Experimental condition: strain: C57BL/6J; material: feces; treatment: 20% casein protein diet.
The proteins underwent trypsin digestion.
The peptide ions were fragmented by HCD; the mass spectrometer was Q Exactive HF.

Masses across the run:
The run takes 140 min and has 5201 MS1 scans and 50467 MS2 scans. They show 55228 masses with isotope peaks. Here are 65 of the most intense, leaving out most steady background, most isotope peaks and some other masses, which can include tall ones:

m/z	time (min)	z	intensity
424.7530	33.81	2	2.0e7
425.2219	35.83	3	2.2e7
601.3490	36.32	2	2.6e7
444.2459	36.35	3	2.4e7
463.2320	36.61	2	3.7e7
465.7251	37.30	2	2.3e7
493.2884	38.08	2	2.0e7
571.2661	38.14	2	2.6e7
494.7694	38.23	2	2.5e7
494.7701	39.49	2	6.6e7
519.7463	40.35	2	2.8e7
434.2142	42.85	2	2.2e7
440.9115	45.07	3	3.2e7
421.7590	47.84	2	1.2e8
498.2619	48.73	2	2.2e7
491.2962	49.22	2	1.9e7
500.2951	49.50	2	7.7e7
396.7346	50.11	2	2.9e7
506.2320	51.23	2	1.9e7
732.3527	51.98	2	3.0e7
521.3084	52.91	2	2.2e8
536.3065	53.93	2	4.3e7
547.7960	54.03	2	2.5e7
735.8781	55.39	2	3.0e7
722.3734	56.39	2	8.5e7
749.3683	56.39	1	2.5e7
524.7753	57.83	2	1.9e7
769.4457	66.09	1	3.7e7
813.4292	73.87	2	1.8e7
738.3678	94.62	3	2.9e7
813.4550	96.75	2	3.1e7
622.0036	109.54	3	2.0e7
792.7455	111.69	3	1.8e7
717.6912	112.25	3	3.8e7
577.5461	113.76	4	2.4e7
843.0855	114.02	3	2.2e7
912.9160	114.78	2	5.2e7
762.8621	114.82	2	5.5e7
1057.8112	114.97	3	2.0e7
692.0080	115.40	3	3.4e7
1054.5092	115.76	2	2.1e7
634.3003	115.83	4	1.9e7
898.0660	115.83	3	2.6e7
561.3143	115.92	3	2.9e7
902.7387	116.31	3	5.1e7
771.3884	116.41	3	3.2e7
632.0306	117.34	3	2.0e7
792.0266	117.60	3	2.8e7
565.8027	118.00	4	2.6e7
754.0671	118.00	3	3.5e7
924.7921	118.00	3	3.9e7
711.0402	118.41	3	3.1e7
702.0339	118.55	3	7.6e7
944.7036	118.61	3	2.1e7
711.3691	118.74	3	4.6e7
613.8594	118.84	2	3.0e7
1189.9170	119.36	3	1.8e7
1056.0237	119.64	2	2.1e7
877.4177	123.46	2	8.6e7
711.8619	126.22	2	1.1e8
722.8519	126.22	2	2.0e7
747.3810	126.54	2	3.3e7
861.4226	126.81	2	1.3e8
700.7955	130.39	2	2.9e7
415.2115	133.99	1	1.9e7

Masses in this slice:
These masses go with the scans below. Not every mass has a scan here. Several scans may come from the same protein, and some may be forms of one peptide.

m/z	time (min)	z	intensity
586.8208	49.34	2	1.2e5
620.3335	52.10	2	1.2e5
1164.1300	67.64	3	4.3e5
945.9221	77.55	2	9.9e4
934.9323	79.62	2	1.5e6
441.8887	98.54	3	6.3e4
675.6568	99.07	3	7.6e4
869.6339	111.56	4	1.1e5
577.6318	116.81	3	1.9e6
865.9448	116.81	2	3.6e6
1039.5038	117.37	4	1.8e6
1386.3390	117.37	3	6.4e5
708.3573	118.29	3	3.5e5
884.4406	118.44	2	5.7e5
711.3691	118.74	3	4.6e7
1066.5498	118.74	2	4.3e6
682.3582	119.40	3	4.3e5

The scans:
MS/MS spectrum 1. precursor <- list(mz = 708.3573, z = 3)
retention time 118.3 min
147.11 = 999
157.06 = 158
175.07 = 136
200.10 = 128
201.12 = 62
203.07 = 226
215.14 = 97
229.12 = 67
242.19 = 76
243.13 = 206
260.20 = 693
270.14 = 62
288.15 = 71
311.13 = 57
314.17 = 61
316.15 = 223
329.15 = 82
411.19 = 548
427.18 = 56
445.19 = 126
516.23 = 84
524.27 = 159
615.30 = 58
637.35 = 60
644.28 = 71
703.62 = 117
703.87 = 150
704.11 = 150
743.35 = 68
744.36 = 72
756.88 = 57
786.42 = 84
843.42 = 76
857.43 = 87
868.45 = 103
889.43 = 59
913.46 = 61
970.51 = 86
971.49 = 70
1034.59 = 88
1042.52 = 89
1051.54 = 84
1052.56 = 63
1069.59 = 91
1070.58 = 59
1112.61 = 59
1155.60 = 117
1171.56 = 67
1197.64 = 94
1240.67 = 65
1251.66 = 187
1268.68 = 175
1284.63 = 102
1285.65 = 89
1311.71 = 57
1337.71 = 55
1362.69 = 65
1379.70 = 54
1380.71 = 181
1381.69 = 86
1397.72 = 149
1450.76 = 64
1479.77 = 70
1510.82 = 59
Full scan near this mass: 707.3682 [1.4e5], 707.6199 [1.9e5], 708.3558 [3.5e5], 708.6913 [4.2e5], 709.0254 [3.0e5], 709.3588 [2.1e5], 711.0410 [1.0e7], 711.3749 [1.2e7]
Identified fragments: 147.11 y1 +K | 260.20 y2 +L | 411.19 y3 +C[Trioxidation] | 524.27 y4 +L | 637.35 y5 +L | 1051.54 y8 +REE | 1251.66 y10 +SL | 1380.71 y11 +E | 1479.77 y12 +V | 203.07 b2 +SD | 316.15 b3 +L | 445.19 b4 +E | 516.23 b5 +A | 644.28 b6 +Q | 743.35 b7 +V | 242.19 y2-H2O | 1362.69 y11-H2O | 427.18 b4-H2O | 175.07 a2 | 288.15 a3 | 200.10 int. AQ | 201.12 int. SL | 215.14 int. LE-CO | 229.12 int. DL | 243.13 int. LE | 311.13 int. EAQ-H2O | 314.17 int. LEA | 329.15 int. EAQ
Plausible peptides:
1. SDLEAQVESLREELLC[Trioxidation]LK (good, 90%)

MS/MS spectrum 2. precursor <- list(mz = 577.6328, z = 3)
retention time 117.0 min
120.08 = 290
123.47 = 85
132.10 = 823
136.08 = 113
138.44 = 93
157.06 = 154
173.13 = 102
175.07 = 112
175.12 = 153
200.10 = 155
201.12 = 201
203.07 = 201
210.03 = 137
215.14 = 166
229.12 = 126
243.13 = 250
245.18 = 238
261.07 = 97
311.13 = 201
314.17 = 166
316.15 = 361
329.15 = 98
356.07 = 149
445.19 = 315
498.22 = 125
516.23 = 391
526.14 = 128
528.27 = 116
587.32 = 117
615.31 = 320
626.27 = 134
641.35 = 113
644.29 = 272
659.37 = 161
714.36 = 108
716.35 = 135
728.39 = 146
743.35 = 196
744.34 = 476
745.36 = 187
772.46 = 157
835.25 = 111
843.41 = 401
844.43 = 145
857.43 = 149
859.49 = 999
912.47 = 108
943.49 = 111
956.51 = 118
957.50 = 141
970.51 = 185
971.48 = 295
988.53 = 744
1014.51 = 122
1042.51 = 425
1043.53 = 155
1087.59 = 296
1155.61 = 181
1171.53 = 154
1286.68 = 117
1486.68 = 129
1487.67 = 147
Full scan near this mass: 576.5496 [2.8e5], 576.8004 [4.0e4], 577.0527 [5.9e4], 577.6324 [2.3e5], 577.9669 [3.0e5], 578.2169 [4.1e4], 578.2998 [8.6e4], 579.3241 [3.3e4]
Relative to scan 1, this peptide measures about 392.17 Da lighter. Shared peaks include scan 1's b2, b3, b4, b5, b6 and b7. Moved by the same mass: that scan's y4 to 132.10 (y1 here), y8 to 659.37 (y5 here), y10 to 859.49 (y7 here), y11 to 988.53 (y8 here), y12 to 1087.59 (y9 here).
Identified fragments: 132.10 y1 +L | 245.18 y2 +L | 659.37 y5 +REE | 772.46 y6 +L | 859.49 y7 +S | 988.53 y8 +E | 1087.59 y9 +V | 1286.68 y11 +AQ | 203.07 b2 +SD | 316.15 b3 +L | 445.19 b4 +E | 516.23 b5 +A | 644.29 b6 +Q | 743.35 b7 +V | 1486.68 b13 | 641.35 y5-H2O | 970.51 y8-H2O | 498.22 b5-H2O | 626.27 b6-H2O | 175.07 a2 | 173.13 int. SL-CO | 200.10 int. AQ | 201.12 int. SL | 215.14 int. LE-CO | 229.12 int. DL | 243.13 int. LE | 311.13 int. EAQ-H2O | 314.17 int. LEA | 329.15 int. EAQ | 528.27 int. LREE
Plausible peptides:
1. SDLEAQVESLREELL (firm, 99%)

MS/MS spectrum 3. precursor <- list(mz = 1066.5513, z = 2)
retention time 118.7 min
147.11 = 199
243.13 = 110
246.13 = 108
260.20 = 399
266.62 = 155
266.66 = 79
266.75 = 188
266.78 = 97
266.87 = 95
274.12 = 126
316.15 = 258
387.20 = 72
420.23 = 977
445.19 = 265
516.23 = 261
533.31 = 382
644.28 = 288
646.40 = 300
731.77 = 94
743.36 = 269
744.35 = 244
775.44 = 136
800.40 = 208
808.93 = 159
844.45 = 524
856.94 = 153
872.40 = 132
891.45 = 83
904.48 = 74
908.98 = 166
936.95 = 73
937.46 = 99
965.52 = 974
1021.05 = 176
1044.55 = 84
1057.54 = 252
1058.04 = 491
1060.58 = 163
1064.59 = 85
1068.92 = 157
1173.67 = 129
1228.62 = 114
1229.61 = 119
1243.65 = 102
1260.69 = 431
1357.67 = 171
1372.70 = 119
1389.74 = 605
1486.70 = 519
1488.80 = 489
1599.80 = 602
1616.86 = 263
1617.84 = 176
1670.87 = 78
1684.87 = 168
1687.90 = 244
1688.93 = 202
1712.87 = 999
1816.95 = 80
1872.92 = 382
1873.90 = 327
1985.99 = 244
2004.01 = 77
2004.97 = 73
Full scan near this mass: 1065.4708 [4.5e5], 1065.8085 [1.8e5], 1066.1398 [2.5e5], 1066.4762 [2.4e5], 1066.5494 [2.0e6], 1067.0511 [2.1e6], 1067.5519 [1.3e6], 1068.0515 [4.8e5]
Against scan 1, this peptide measures about 9.04 Da heavier. Shared peaks include scan 1's b3, b4, b5, b6, b7, y1 and y2. Shifted by that mass: scan 1's y3 to 420.23, y4 to 533.31, y5 to 646.40, y8 to 1060.58, y10 to 1260.69.
Identified fragments: 147.11 y1 +K | 260.20 y2 +L | 420.23 y3 +C[Carbamidomethyl] | 533.31 y4 +L | 646.40 y5 +L | 775.44 y6 +E | 904.48 y7 +E | 1060.58 y8 +R | 1173.67 y9 +L | 1260.69 y10 +S | 1389.74 y11 +E | 1488.80 y12 +V | 1616.86 y13 +Q | 1687.90 y14 +A | 844.45 y14^2+ | 1816.95 y15 +E | 908.98 y15^2+ | 965.52 y16^2+ +L | 316.15 b3 +SDL | 445.19 b4 +E | 516.23 b5 +A | 644.28 b6 +Q | 743.36 b7 +V | 872.40 b8 +E | 1228.62 b11 +SLR | 1357.67 b12 +E | 1486.70 b13 +E | 1599.80 b14 +L | 800.40 b14^2+ | 1712.87 b15 +L | 856.94 b15^2+ | 1872.92 b16 +C[Carbamidomethyl] | 936.95 b16^2+ | 1985.99 b17 +L | 1372.70 y11-NH3 | 1670.87 y14-NH3 | 1684.87 a15 | 1057.54 precursor-H2O^2+ | 1058.04 precursor-NH3^2+ | 243.13 int. LE | 246.13 int. LC[Carbamidomethyl]-CO | 274.12 int. LC[Carbamidomethyl] | 937.46 b16^2+ isotope | 1229.61 b11 isotope
Plausible peptides:
1. SDLEAQVESLREELLC[Carbamidomethyl]LK (firm, 99%)

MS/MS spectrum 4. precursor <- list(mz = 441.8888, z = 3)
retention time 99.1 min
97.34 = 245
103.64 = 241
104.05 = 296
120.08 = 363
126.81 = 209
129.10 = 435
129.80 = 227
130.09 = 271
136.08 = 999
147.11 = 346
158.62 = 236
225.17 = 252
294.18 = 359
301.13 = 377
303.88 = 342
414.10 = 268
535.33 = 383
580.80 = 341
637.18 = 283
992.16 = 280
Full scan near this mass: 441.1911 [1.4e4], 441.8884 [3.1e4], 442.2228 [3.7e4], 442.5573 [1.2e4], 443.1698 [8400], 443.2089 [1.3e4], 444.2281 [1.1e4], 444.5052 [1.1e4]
Identified fragments: 147.11 y1 +K | 294.18 y2 +F | 535.33 y4 +LQ | 580.80 y9^2+ | 301.13 b2 +YH | 129.10 y1-H2O | 130.09 y1-NH3 | 104.05 imm M | 120.08 imm F | 136.08 imm Y
Plausible peptides:
1. YHKNDMLQFK (good, 85%)

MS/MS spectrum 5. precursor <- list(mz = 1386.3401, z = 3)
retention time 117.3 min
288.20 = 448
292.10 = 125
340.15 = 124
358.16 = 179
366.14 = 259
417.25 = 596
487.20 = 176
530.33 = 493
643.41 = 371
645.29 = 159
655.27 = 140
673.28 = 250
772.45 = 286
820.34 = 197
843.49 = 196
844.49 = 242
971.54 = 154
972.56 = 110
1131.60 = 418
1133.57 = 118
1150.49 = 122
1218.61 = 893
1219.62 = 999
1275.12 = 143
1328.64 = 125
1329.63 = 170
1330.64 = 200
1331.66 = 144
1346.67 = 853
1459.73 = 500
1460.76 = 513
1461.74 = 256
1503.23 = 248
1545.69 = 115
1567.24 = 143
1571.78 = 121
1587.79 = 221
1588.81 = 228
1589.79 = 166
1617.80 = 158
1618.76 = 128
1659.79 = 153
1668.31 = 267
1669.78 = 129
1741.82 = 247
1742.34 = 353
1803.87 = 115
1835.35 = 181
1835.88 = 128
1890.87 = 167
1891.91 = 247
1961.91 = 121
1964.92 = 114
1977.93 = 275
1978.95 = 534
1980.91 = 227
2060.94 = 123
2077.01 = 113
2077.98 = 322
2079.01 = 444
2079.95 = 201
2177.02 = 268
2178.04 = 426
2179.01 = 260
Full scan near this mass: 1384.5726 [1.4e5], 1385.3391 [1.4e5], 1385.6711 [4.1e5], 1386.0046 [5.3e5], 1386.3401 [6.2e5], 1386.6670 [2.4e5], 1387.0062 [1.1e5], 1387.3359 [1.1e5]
Identified fragments: 288.20 y2 +LR | 417.25 y3 +E | 530.33 y4 +I | 643.41 y5 +I | 772.45 y6 +E | 843.49 y7 +A | 971.54 y8 +Q | 1131.60 y9 +C[Carbamidomethyl] | 1218.61 y10 +S | 1346.67 y11 +Q | 1459.73 y12 +L | 1587.79 y13 +Q | 1803.87 y15 +SE | 1977.93 y17 +SS | 2077.01 y18 +V | 1503.23 y26^2+ | 1567.24 y27^2+ +Q | 1617.80 y28^2+ +T | 1668.31 y29^2+ +T | 1741.82 y30^2+ +F | 358.16 b3 +EVE | 487.20 b4 +E | 673.28 b5 +W | 820.34 b6 +F | 1150.49 b9 +TTQ | 2178.04 b18 | 1328.64 y11-H2O | 1329.63 y11-NH3 | 1659.79 y29-NH3^2+ | 1890.87 y32-NH3^2+ | 340.15 b3-H2O | 655.27 b5-H2O | 2060.94 b17-H2O | 645.29 a5 | 2077.98 precursor^2+ | 844.49 y7 isotope | 1219.62 y10 isotope | 1330.64 y11-NH3 isotope
Plausible peptides:
1. EVEEWFTTQSEELN[Deamidated]KQVVSSSEQLQSC[Carbamidomethyl]QAEIIELR with an M+2 precursor (fair, 70%)
2. EVEEWFTTQSEELNKQ[Deamidated]VVSSSEQLQSC[Carbamidomethyl]QAEIIELR with an M+2 precursor (speculative, 15%)

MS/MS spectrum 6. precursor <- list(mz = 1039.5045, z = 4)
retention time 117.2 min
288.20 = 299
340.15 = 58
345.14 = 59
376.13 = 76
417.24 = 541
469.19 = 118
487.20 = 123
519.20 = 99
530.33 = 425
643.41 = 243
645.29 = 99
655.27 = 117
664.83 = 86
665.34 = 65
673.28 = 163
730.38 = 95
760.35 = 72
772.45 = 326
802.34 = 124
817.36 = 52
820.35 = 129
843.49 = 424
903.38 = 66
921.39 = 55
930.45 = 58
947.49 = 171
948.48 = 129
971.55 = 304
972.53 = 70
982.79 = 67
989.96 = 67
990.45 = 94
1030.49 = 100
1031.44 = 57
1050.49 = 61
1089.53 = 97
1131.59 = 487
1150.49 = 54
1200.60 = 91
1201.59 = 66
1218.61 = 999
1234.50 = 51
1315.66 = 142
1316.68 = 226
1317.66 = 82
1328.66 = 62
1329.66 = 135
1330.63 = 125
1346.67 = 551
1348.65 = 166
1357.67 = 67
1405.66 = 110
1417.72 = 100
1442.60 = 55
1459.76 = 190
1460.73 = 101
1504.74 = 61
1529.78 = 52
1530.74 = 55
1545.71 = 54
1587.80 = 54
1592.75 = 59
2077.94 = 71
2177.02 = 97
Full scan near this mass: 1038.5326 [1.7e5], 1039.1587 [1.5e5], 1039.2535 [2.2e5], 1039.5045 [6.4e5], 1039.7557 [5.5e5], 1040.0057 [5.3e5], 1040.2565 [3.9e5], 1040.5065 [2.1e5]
Identified fragments: 288.20 y2 +LR | 417.24 y3 +E | 530.33 y4 +I | 643.41 y5 +I | 772.45 y6 +E | 843.49 y7 +A | 971.55 y8 +Q | 1131.59 y9 +C[Carbamidomethyl] | 1218.61 y10 +S | 1346.67 y11 +Q | 1459.76 y12 +L | 730.38 y12^2+ | 1587.80 y13 +Q | 487.20 b4 | 673.28 b5 +W | 820.35 b6 +F | 921.39 b7 +T | 1150.49 b9 +TQ | 989.96 b16^2+ | 2077.94 b17 +V | 2177.02 b18 +V | 1200.60 y10-H2O | 1201.59 y10-NH3 | 1328.66 y11-H2O | 1329.66 y11-NH3 | 664.83 y11-H2O^2+ | 340.15 b3-H2O | 469.19 b4-H2O | 655.27 b5-H2O | 802.34 b6-H2O | 903.38 b7-H2O | 1030.49 b17-H2O^2+ | 645.29 a5 | 345.14 int. QSE | 376.13 int. QSC[Carbamidomethyl] | 990.45 b16^2+ isotope
Plausible peptides:
1. EVEEWFTTQSEELNKQVVSSSEQLQSC[Carbamidomethyl]QAEIIELR with an M+1 precursor (firm, 98%)

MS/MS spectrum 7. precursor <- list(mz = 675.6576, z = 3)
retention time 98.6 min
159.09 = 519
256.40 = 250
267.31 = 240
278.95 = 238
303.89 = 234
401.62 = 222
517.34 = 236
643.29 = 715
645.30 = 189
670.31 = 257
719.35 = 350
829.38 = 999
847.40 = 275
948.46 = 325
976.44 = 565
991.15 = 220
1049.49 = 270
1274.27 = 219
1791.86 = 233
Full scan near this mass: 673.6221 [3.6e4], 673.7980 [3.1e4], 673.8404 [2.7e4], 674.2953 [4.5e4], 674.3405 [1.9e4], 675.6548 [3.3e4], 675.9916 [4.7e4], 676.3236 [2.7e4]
Identified fragments: 719.35 y6 | 847.40 y7 +Q | 948.46 y8 +T | 1049.49 y9 +T | 643.29 b5 | 829.38 b6 +W | 976.44 b7 +F | 645.30 b10-NH3^2+ | 159.09 imm W
Plausible peptides:
1. REVEEWFTTQSEELNK (good, 90%)

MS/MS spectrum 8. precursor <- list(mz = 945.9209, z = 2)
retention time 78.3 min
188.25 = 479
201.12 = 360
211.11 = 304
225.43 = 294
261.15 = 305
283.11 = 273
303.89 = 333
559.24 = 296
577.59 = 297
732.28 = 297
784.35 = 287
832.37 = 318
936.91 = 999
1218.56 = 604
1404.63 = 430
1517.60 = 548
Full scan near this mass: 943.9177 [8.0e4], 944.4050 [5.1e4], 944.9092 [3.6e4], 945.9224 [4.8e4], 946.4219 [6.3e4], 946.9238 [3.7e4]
Identified fragments: 261.15 y2 +NK | 1218.56 y10 | 1404.63 y11 +W | 1517.60 b12 | 211.11 b2-H2O | 201.12 a2 | 936.91 precursor-H2O^2+
Plausible peptides:
1. EVEEWFTTQSEELNK + a sodium ion in place of a proton (+21.982 Da) (site open) (tentative, 40%)

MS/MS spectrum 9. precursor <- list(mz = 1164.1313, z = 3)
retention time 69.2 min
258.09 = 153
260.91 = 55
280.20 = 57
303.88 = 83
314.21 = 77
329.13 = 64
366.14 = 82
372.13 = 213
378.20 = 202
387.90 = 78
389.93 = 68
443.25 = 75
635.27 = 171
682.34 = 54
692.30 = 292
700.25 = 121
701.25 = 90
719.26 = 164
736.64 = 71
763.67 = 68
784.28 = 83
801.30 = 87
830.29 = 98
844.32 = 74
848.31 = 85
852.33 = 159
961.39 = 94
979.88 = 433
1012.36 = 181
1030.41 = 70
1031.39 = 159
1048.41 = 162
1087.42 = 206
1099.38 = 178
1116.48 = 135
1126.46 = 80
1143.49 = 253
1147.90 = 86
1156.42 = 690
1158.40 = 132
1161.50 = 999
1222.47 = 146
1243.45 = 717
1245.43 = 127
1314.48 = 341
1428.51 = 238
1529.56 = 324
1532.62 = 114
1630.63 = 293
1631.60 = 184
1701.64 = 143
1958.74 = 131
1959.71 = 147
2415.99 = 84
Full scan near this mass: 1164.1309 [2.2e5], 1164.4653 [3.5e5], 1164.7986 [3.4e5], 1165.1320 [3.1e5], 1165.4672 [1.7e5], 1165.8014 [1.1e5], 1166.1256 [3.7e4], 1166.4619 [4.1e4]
Identified fragments: 378.20 y4 | 635.27 y6 +PC[Carbamidomethyl] | 692.30 y7 +G | 852.33 y8 +C[Carbamidomethyl] | 1012.36 y9 +C[Carbamidomethyl] | 1099.38 y10 +S | 1156.42 y11 +G | 1243.45 y12 +S | 1314.48 y13 +A | 1428.51 y14 +N | 1529.56 y15 +T | 1630.63 y16 +T | 1701.64 y17 +A | 1958.74 y19 +PC[Carbamidomethyl] | 979.88 y19^2+ | 314.21 b3 +SLL | 443.25 b4 +E | 1048.41 b9 | 1161.50 b10 +L | 1532.62 b13 +PC[Carbamidomethyl]N | 1030.41 b9-H2O | 1031.39 b9-NH3 | 1143.49 b10-H2O | 258.09 int. PC[Carbamidomethyl] | 329.13 int. PC[Carbamidomethyl]A | 372.13 int. PC[Carbamidomethyl]N | 700.25 int. PC[Carbamidomethyl]NPC[Carbamidomethyl]A
Plausible peptides:
1. SLLESEDC[Carbamidomethyl]NLPC[Carbamidomethyl]NPC[Carbamidomethyl]ATTNASGSC[Carbamidomethyl]C[Carbamidomethyl]GPC[Carbamidomethyl]GSSK (firm, 99%)

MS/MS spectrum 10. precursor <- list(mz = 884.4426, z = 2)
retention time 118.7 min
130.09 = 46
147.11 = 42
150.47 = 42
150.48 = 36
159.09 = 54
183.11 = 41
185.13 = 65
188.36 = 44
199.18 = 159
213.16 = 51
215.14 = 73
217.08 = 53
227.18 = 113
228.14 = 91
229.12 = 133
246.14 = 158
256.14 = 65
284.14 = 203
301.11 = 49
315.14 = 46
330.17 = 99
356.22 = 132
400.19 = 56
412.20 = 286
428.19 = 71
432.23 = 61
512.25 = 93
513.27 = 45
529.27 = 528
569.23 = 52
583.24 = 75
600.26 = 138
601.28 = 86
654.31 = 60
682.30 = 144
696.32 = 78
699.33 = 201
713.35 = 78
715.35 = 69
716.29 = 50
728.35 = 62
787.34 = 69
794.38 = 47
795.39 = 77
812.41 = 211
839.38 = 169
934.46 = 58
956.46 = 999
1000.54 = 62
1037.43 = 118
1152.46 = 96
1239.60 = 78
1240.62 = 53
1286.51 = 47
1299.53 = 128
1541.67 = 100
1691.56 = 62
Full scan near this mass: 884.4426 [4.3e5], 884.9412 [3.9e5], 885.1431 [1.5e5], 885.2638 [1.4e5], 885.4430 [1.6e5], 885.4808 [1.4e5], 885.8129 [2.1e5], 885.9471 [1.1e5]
Identified fragments: 246.14 y2 +QV | 432.23 y3 +W | 529.27 y4 +P | 715.35 y5 +W | 956.46 y8 +PGS | 213.16 b2 +IV | 513.27 b5 +NGE | 699.33 b7 +DA | 812.41 b8 +I | 1239.60 b12 | 228.14 y2-H2O | 229.12 y2-NH3 | 512.25 y4-NH3 | 682.30 b7-NH3 | 795.39 b8-NH3 | 185.13 int. AI | 284.14 int. WP | 301.11 int. NGE | 315.14 int. WQ | 412.20 int. PWQ | 428.19 int. PGSW | 159.09 imm W
Plausible peptides:
1. IVNGEDAIPGSWPWQV (firm, 99%)

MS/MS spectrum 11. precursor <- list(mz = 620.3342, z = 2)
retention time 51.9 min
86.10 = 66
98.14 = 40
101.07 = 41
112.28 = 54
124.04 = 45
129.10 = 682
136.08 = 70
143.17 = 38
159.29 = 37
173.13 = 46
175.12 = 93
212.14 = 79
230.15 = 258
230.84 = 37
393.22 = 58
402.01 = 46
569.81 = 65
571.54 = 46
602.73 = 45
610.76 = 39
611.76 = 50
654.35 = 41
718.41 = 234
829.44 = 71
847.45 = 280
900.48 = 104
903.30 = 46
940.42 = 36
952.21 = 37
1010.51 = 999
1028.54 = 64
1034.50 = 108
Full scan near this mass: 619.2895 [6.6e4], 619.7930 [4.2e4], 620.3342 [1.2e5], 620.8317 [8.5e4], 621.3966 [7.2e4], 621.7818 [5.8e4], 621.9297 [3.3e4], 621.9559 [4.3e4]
Identified fragments: 175.12 y1 +R | 718.41 y6 | 847.45 y7 +E | 1010.51 y8 +Y | 569.81 y9^2+ +K | 230.15 b2 +TK | 393.22 b3 +Y | 829.44 y7-H2O | 212.14 b2-H2O | 86.10 imm L/I | 136.08 imm Y
Plausible peptides:
1. TKYETELSLR (good, 85%)

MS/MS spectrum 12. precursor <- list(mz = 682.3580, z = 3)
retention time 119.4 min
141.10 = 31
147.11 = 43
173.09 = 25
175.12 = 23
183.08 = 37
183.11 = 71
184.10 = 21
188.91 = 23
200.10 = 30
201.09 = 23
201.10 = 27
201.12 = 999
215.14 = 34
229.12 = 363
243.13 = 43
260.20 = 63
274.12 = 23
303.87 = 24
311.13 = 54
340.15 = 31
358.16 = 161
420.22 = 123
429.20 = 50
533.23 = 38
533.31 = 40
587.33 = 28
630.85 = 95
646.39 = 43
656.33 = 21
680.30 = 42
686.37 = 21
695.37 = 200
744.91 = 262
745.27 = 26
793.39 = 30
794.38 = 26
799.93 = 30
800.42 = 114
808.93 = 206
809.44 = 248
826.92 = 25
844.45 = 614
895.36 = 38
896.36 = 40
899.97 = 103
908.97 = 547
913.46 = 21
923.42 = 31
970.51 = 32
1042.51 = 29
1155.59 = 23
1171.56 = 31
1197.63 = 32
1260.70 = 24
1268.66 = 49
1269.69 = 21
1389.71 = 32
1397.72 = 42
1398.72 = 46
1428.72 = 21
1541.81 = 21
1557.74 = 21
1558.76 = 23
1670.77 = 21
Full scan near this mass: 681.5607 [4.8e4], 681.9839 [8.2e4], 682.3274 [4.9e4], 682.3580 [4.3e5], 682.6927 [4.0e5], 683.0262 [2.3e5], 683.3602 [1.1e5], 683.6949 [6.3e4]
Compared with scan 3, the neutral mass is about 87.04 Da lighter. The peaks in common include scan 3's y1, y2, y3, y4, y5, y10, y14^2+ and y15^2+. Moved by the same mass: that scan's b3 to 229.12 (b2 here), b4 to 358.16 (b3 here), b5 to 429.20 (b4 here), b7 to 656.33 (b6 here).
Identified fragments: 147.11 y1 +K | 260.20 y2 +L | 420.22 y3 +C[Carbamidomethyl] | 533.31 y4 +L | 646.39 y5 +L | 587.33 y9^2+ | 1260.70 y10 +S | 630.85 y10^2+ | 695.37 y11^2+ +E | 744.91 y12^2+ +V | 808.93 y13^2+ +Q | 844.45 y14^2+ +A | 908.97 y15^2+ +E | 229.12 b2 +DL | 358.16 b3 +E | 429.20 b4 +A | 656.33 b6 +QV | 686.37 y11-H2O^2+ | 799.93 y13-H2O^2+ | 800.42 y13-NH3^2+ | 899.97 y15-H2O^2+ | 340.15 b3-H2O | 201.12 a2 | 200.10 int. AQ | 215.14 int. LE-CO | 243.13 int. LE | 274.12 int. LC[Carbamidomethyl] | 809.44 y13^2+ isotope
Plausible peptides:
1. DLEAQVESLREELLC[Carbamidomethyl]LK (firm, 99%)

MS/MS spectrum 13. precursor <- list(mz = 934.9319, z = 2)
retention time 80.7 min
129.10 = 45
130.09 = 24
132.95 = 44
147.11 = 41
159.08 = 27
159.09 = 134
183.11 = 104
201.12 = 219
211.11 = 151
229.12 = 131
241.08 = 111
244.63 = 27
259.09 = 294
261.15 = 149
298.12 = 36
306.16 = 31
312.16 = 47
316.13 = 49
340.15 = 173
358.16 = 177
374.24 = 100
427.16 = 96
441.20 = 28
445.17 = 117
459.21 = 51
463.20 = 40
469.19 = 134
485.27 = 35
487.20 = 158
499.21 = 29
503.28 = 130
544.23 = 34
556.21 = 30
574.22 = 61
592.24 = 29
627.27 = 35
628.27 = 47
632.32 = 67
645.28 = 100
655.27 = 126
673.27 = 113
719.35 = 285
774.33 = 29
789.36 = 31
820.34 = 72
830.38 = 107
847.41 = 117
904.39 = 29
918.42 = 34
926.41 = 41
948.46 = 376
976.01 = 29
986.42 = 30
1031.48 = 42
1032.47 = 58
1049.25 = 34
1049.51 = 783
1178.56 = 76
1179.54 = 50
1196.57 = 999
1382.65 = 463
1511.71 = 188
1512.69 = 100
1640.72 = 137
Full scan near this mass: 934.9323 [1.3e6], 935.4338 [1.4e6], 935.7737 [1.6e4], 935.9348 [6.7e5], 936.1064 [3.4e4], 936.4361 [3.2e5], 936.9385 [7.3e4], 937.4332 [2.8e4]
Relative to scan 7, this peptide measures about 156.10 Da lighter. Recurring here: scan 7's y6, y7, y8 and y9. Shifted by that mass: that scan's b5 to 487.20 (b4 here), b6 to 673.27 (b5 here), b7 to 820.34 (b6 here).
Identified fragments: 147.11 y1 +K | 261.15 y2 +N | 374.24 y3 +L | 503.28 y4 +E | 632.32 y5 +E | 719.35 y6 +S | 847.41 y7 +Q | 948.46 y8 +T | 1049.51 y9 +T | 1196.57 y10 +F | 1382.65 y11 +W | 1511.71 y12 +E | 1640.72 y13 +E | 229.12 b2 +EV | 358.16 b3 +E | 487.20 b4 +E | 673.27 b5 +W | 820.34 b6 +F | 129.10 y1-H2O | 130.09 y1-NH3 | 485.27 y4-H2O | 830.38 y7-NH3 | 1031.48 y9-H2O | 1032.47 y9-NH3 | 1178.56 y10-H2O | 1179.54 y10-NH3 | 211.11 b2-H2O | 340.15 b3-H2O | 469.19 b4-H2O | 655.27 b5-H2O | 201.12 a2 | 459.21 a4 | 645.28 a5 | 926.41 precursor-NH3^2+ | 241.08 int. EE-H2O | 259.09 int. EE | 298.12 int. EW-H2O | 316.13 int. EW | 427.16 int. EEW-H2O | 445.17 int. EEW | 463.20 int. EWF | 544.23 int. VEEW | 592.24 int. EEWF | 159.09 imm W
Plausible peptides:
1. EVEEWFTTQSEELNK (firm, 99%)

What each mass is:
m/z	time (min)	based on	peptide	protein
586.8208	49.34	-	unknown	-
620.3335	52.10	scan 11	TKYETELSLR	Krt33a (or a close relative), a contaminant
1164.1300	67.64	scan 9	SLLESEDC[Carbamidomethyl]NLPC[Carbamidomethyl]NPC[Carbamidomethyl]ATTNASGSC[Carbamidomethyl]C[Carbamidomethyl]GPC[Carbamidomethyl]GSSK	Krt34 (or a close relative), a contaminant
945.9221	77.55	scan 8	EVEEWFTTQSEELNK with a sodium ion in place of a proton (+21.982 Da); the site is not settled (only a guess)	Krt34 (or a close relative), a contaminant, if the peptide is right
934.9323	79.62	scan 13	EVEEWFTTQSEELNK	Krt34 (or a close relative), a contaminant
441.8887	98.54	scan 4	YHKNDMLQFK	Sis
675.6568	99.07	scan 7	REVEEWFTTQSEELNK	Krt34 (or a close relative), a contaminant
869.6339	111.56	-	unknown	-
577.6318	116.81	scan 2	SDLEAQVESLREELL	Krt34 (or a close relative), a contaminant
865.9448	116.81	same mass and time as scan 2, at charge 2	SDLEAQVESLREELL	Krt34 (or a close relative), a contaminant
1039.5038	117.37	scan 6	EVEEWFTTQSEELNKQVVSSSEQLQSC[Carbamidomethyl]QAEIIELR with an M+1 precursor	Krt34 (or a close relative), a contaminant
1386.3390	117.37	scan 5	EVEEWFTTQSEELN[Deamidated]KQVVSSSEQLQSC[Carbamidomethyl]QAEIIELR with an M+2 precursor (uncertain)	Krt34 (or a close relative), a contaminant
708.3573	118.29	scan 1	SDLEAQVESLREELLC[Trioxidation]LK	Krt34 (or a close relative), a contaminant
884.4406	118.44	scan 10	IVNGEDAIPGSWPWQV	Ctrb1
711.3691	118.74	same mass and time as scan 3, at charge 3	SDLEAQVESLREELLC[Carbamidomethyl]LK	Krt34 (or a close relative), a contaminant
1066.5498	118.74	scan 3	SDLEAQVESLREELLC[Carbamidomethyl]LK	Krt34 (or a close relative), a contaminant
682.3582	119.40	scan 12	DLEAQVESLREELLC[Carbamidomethyl]LK	Krt34 (or a close relative), a contaminant

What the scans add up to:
- Scans 1, 2, 3, 5, 6, 7, 9, 12 and 13: 7 peptides of Keratin, type I cuticular Ha4 (Krt34, Q9D646, Mus musculus), a common contaminant. These scans cover residues 174-191, 241-276 and 358-389 of its 392 residues. Scan 8 may belong here too.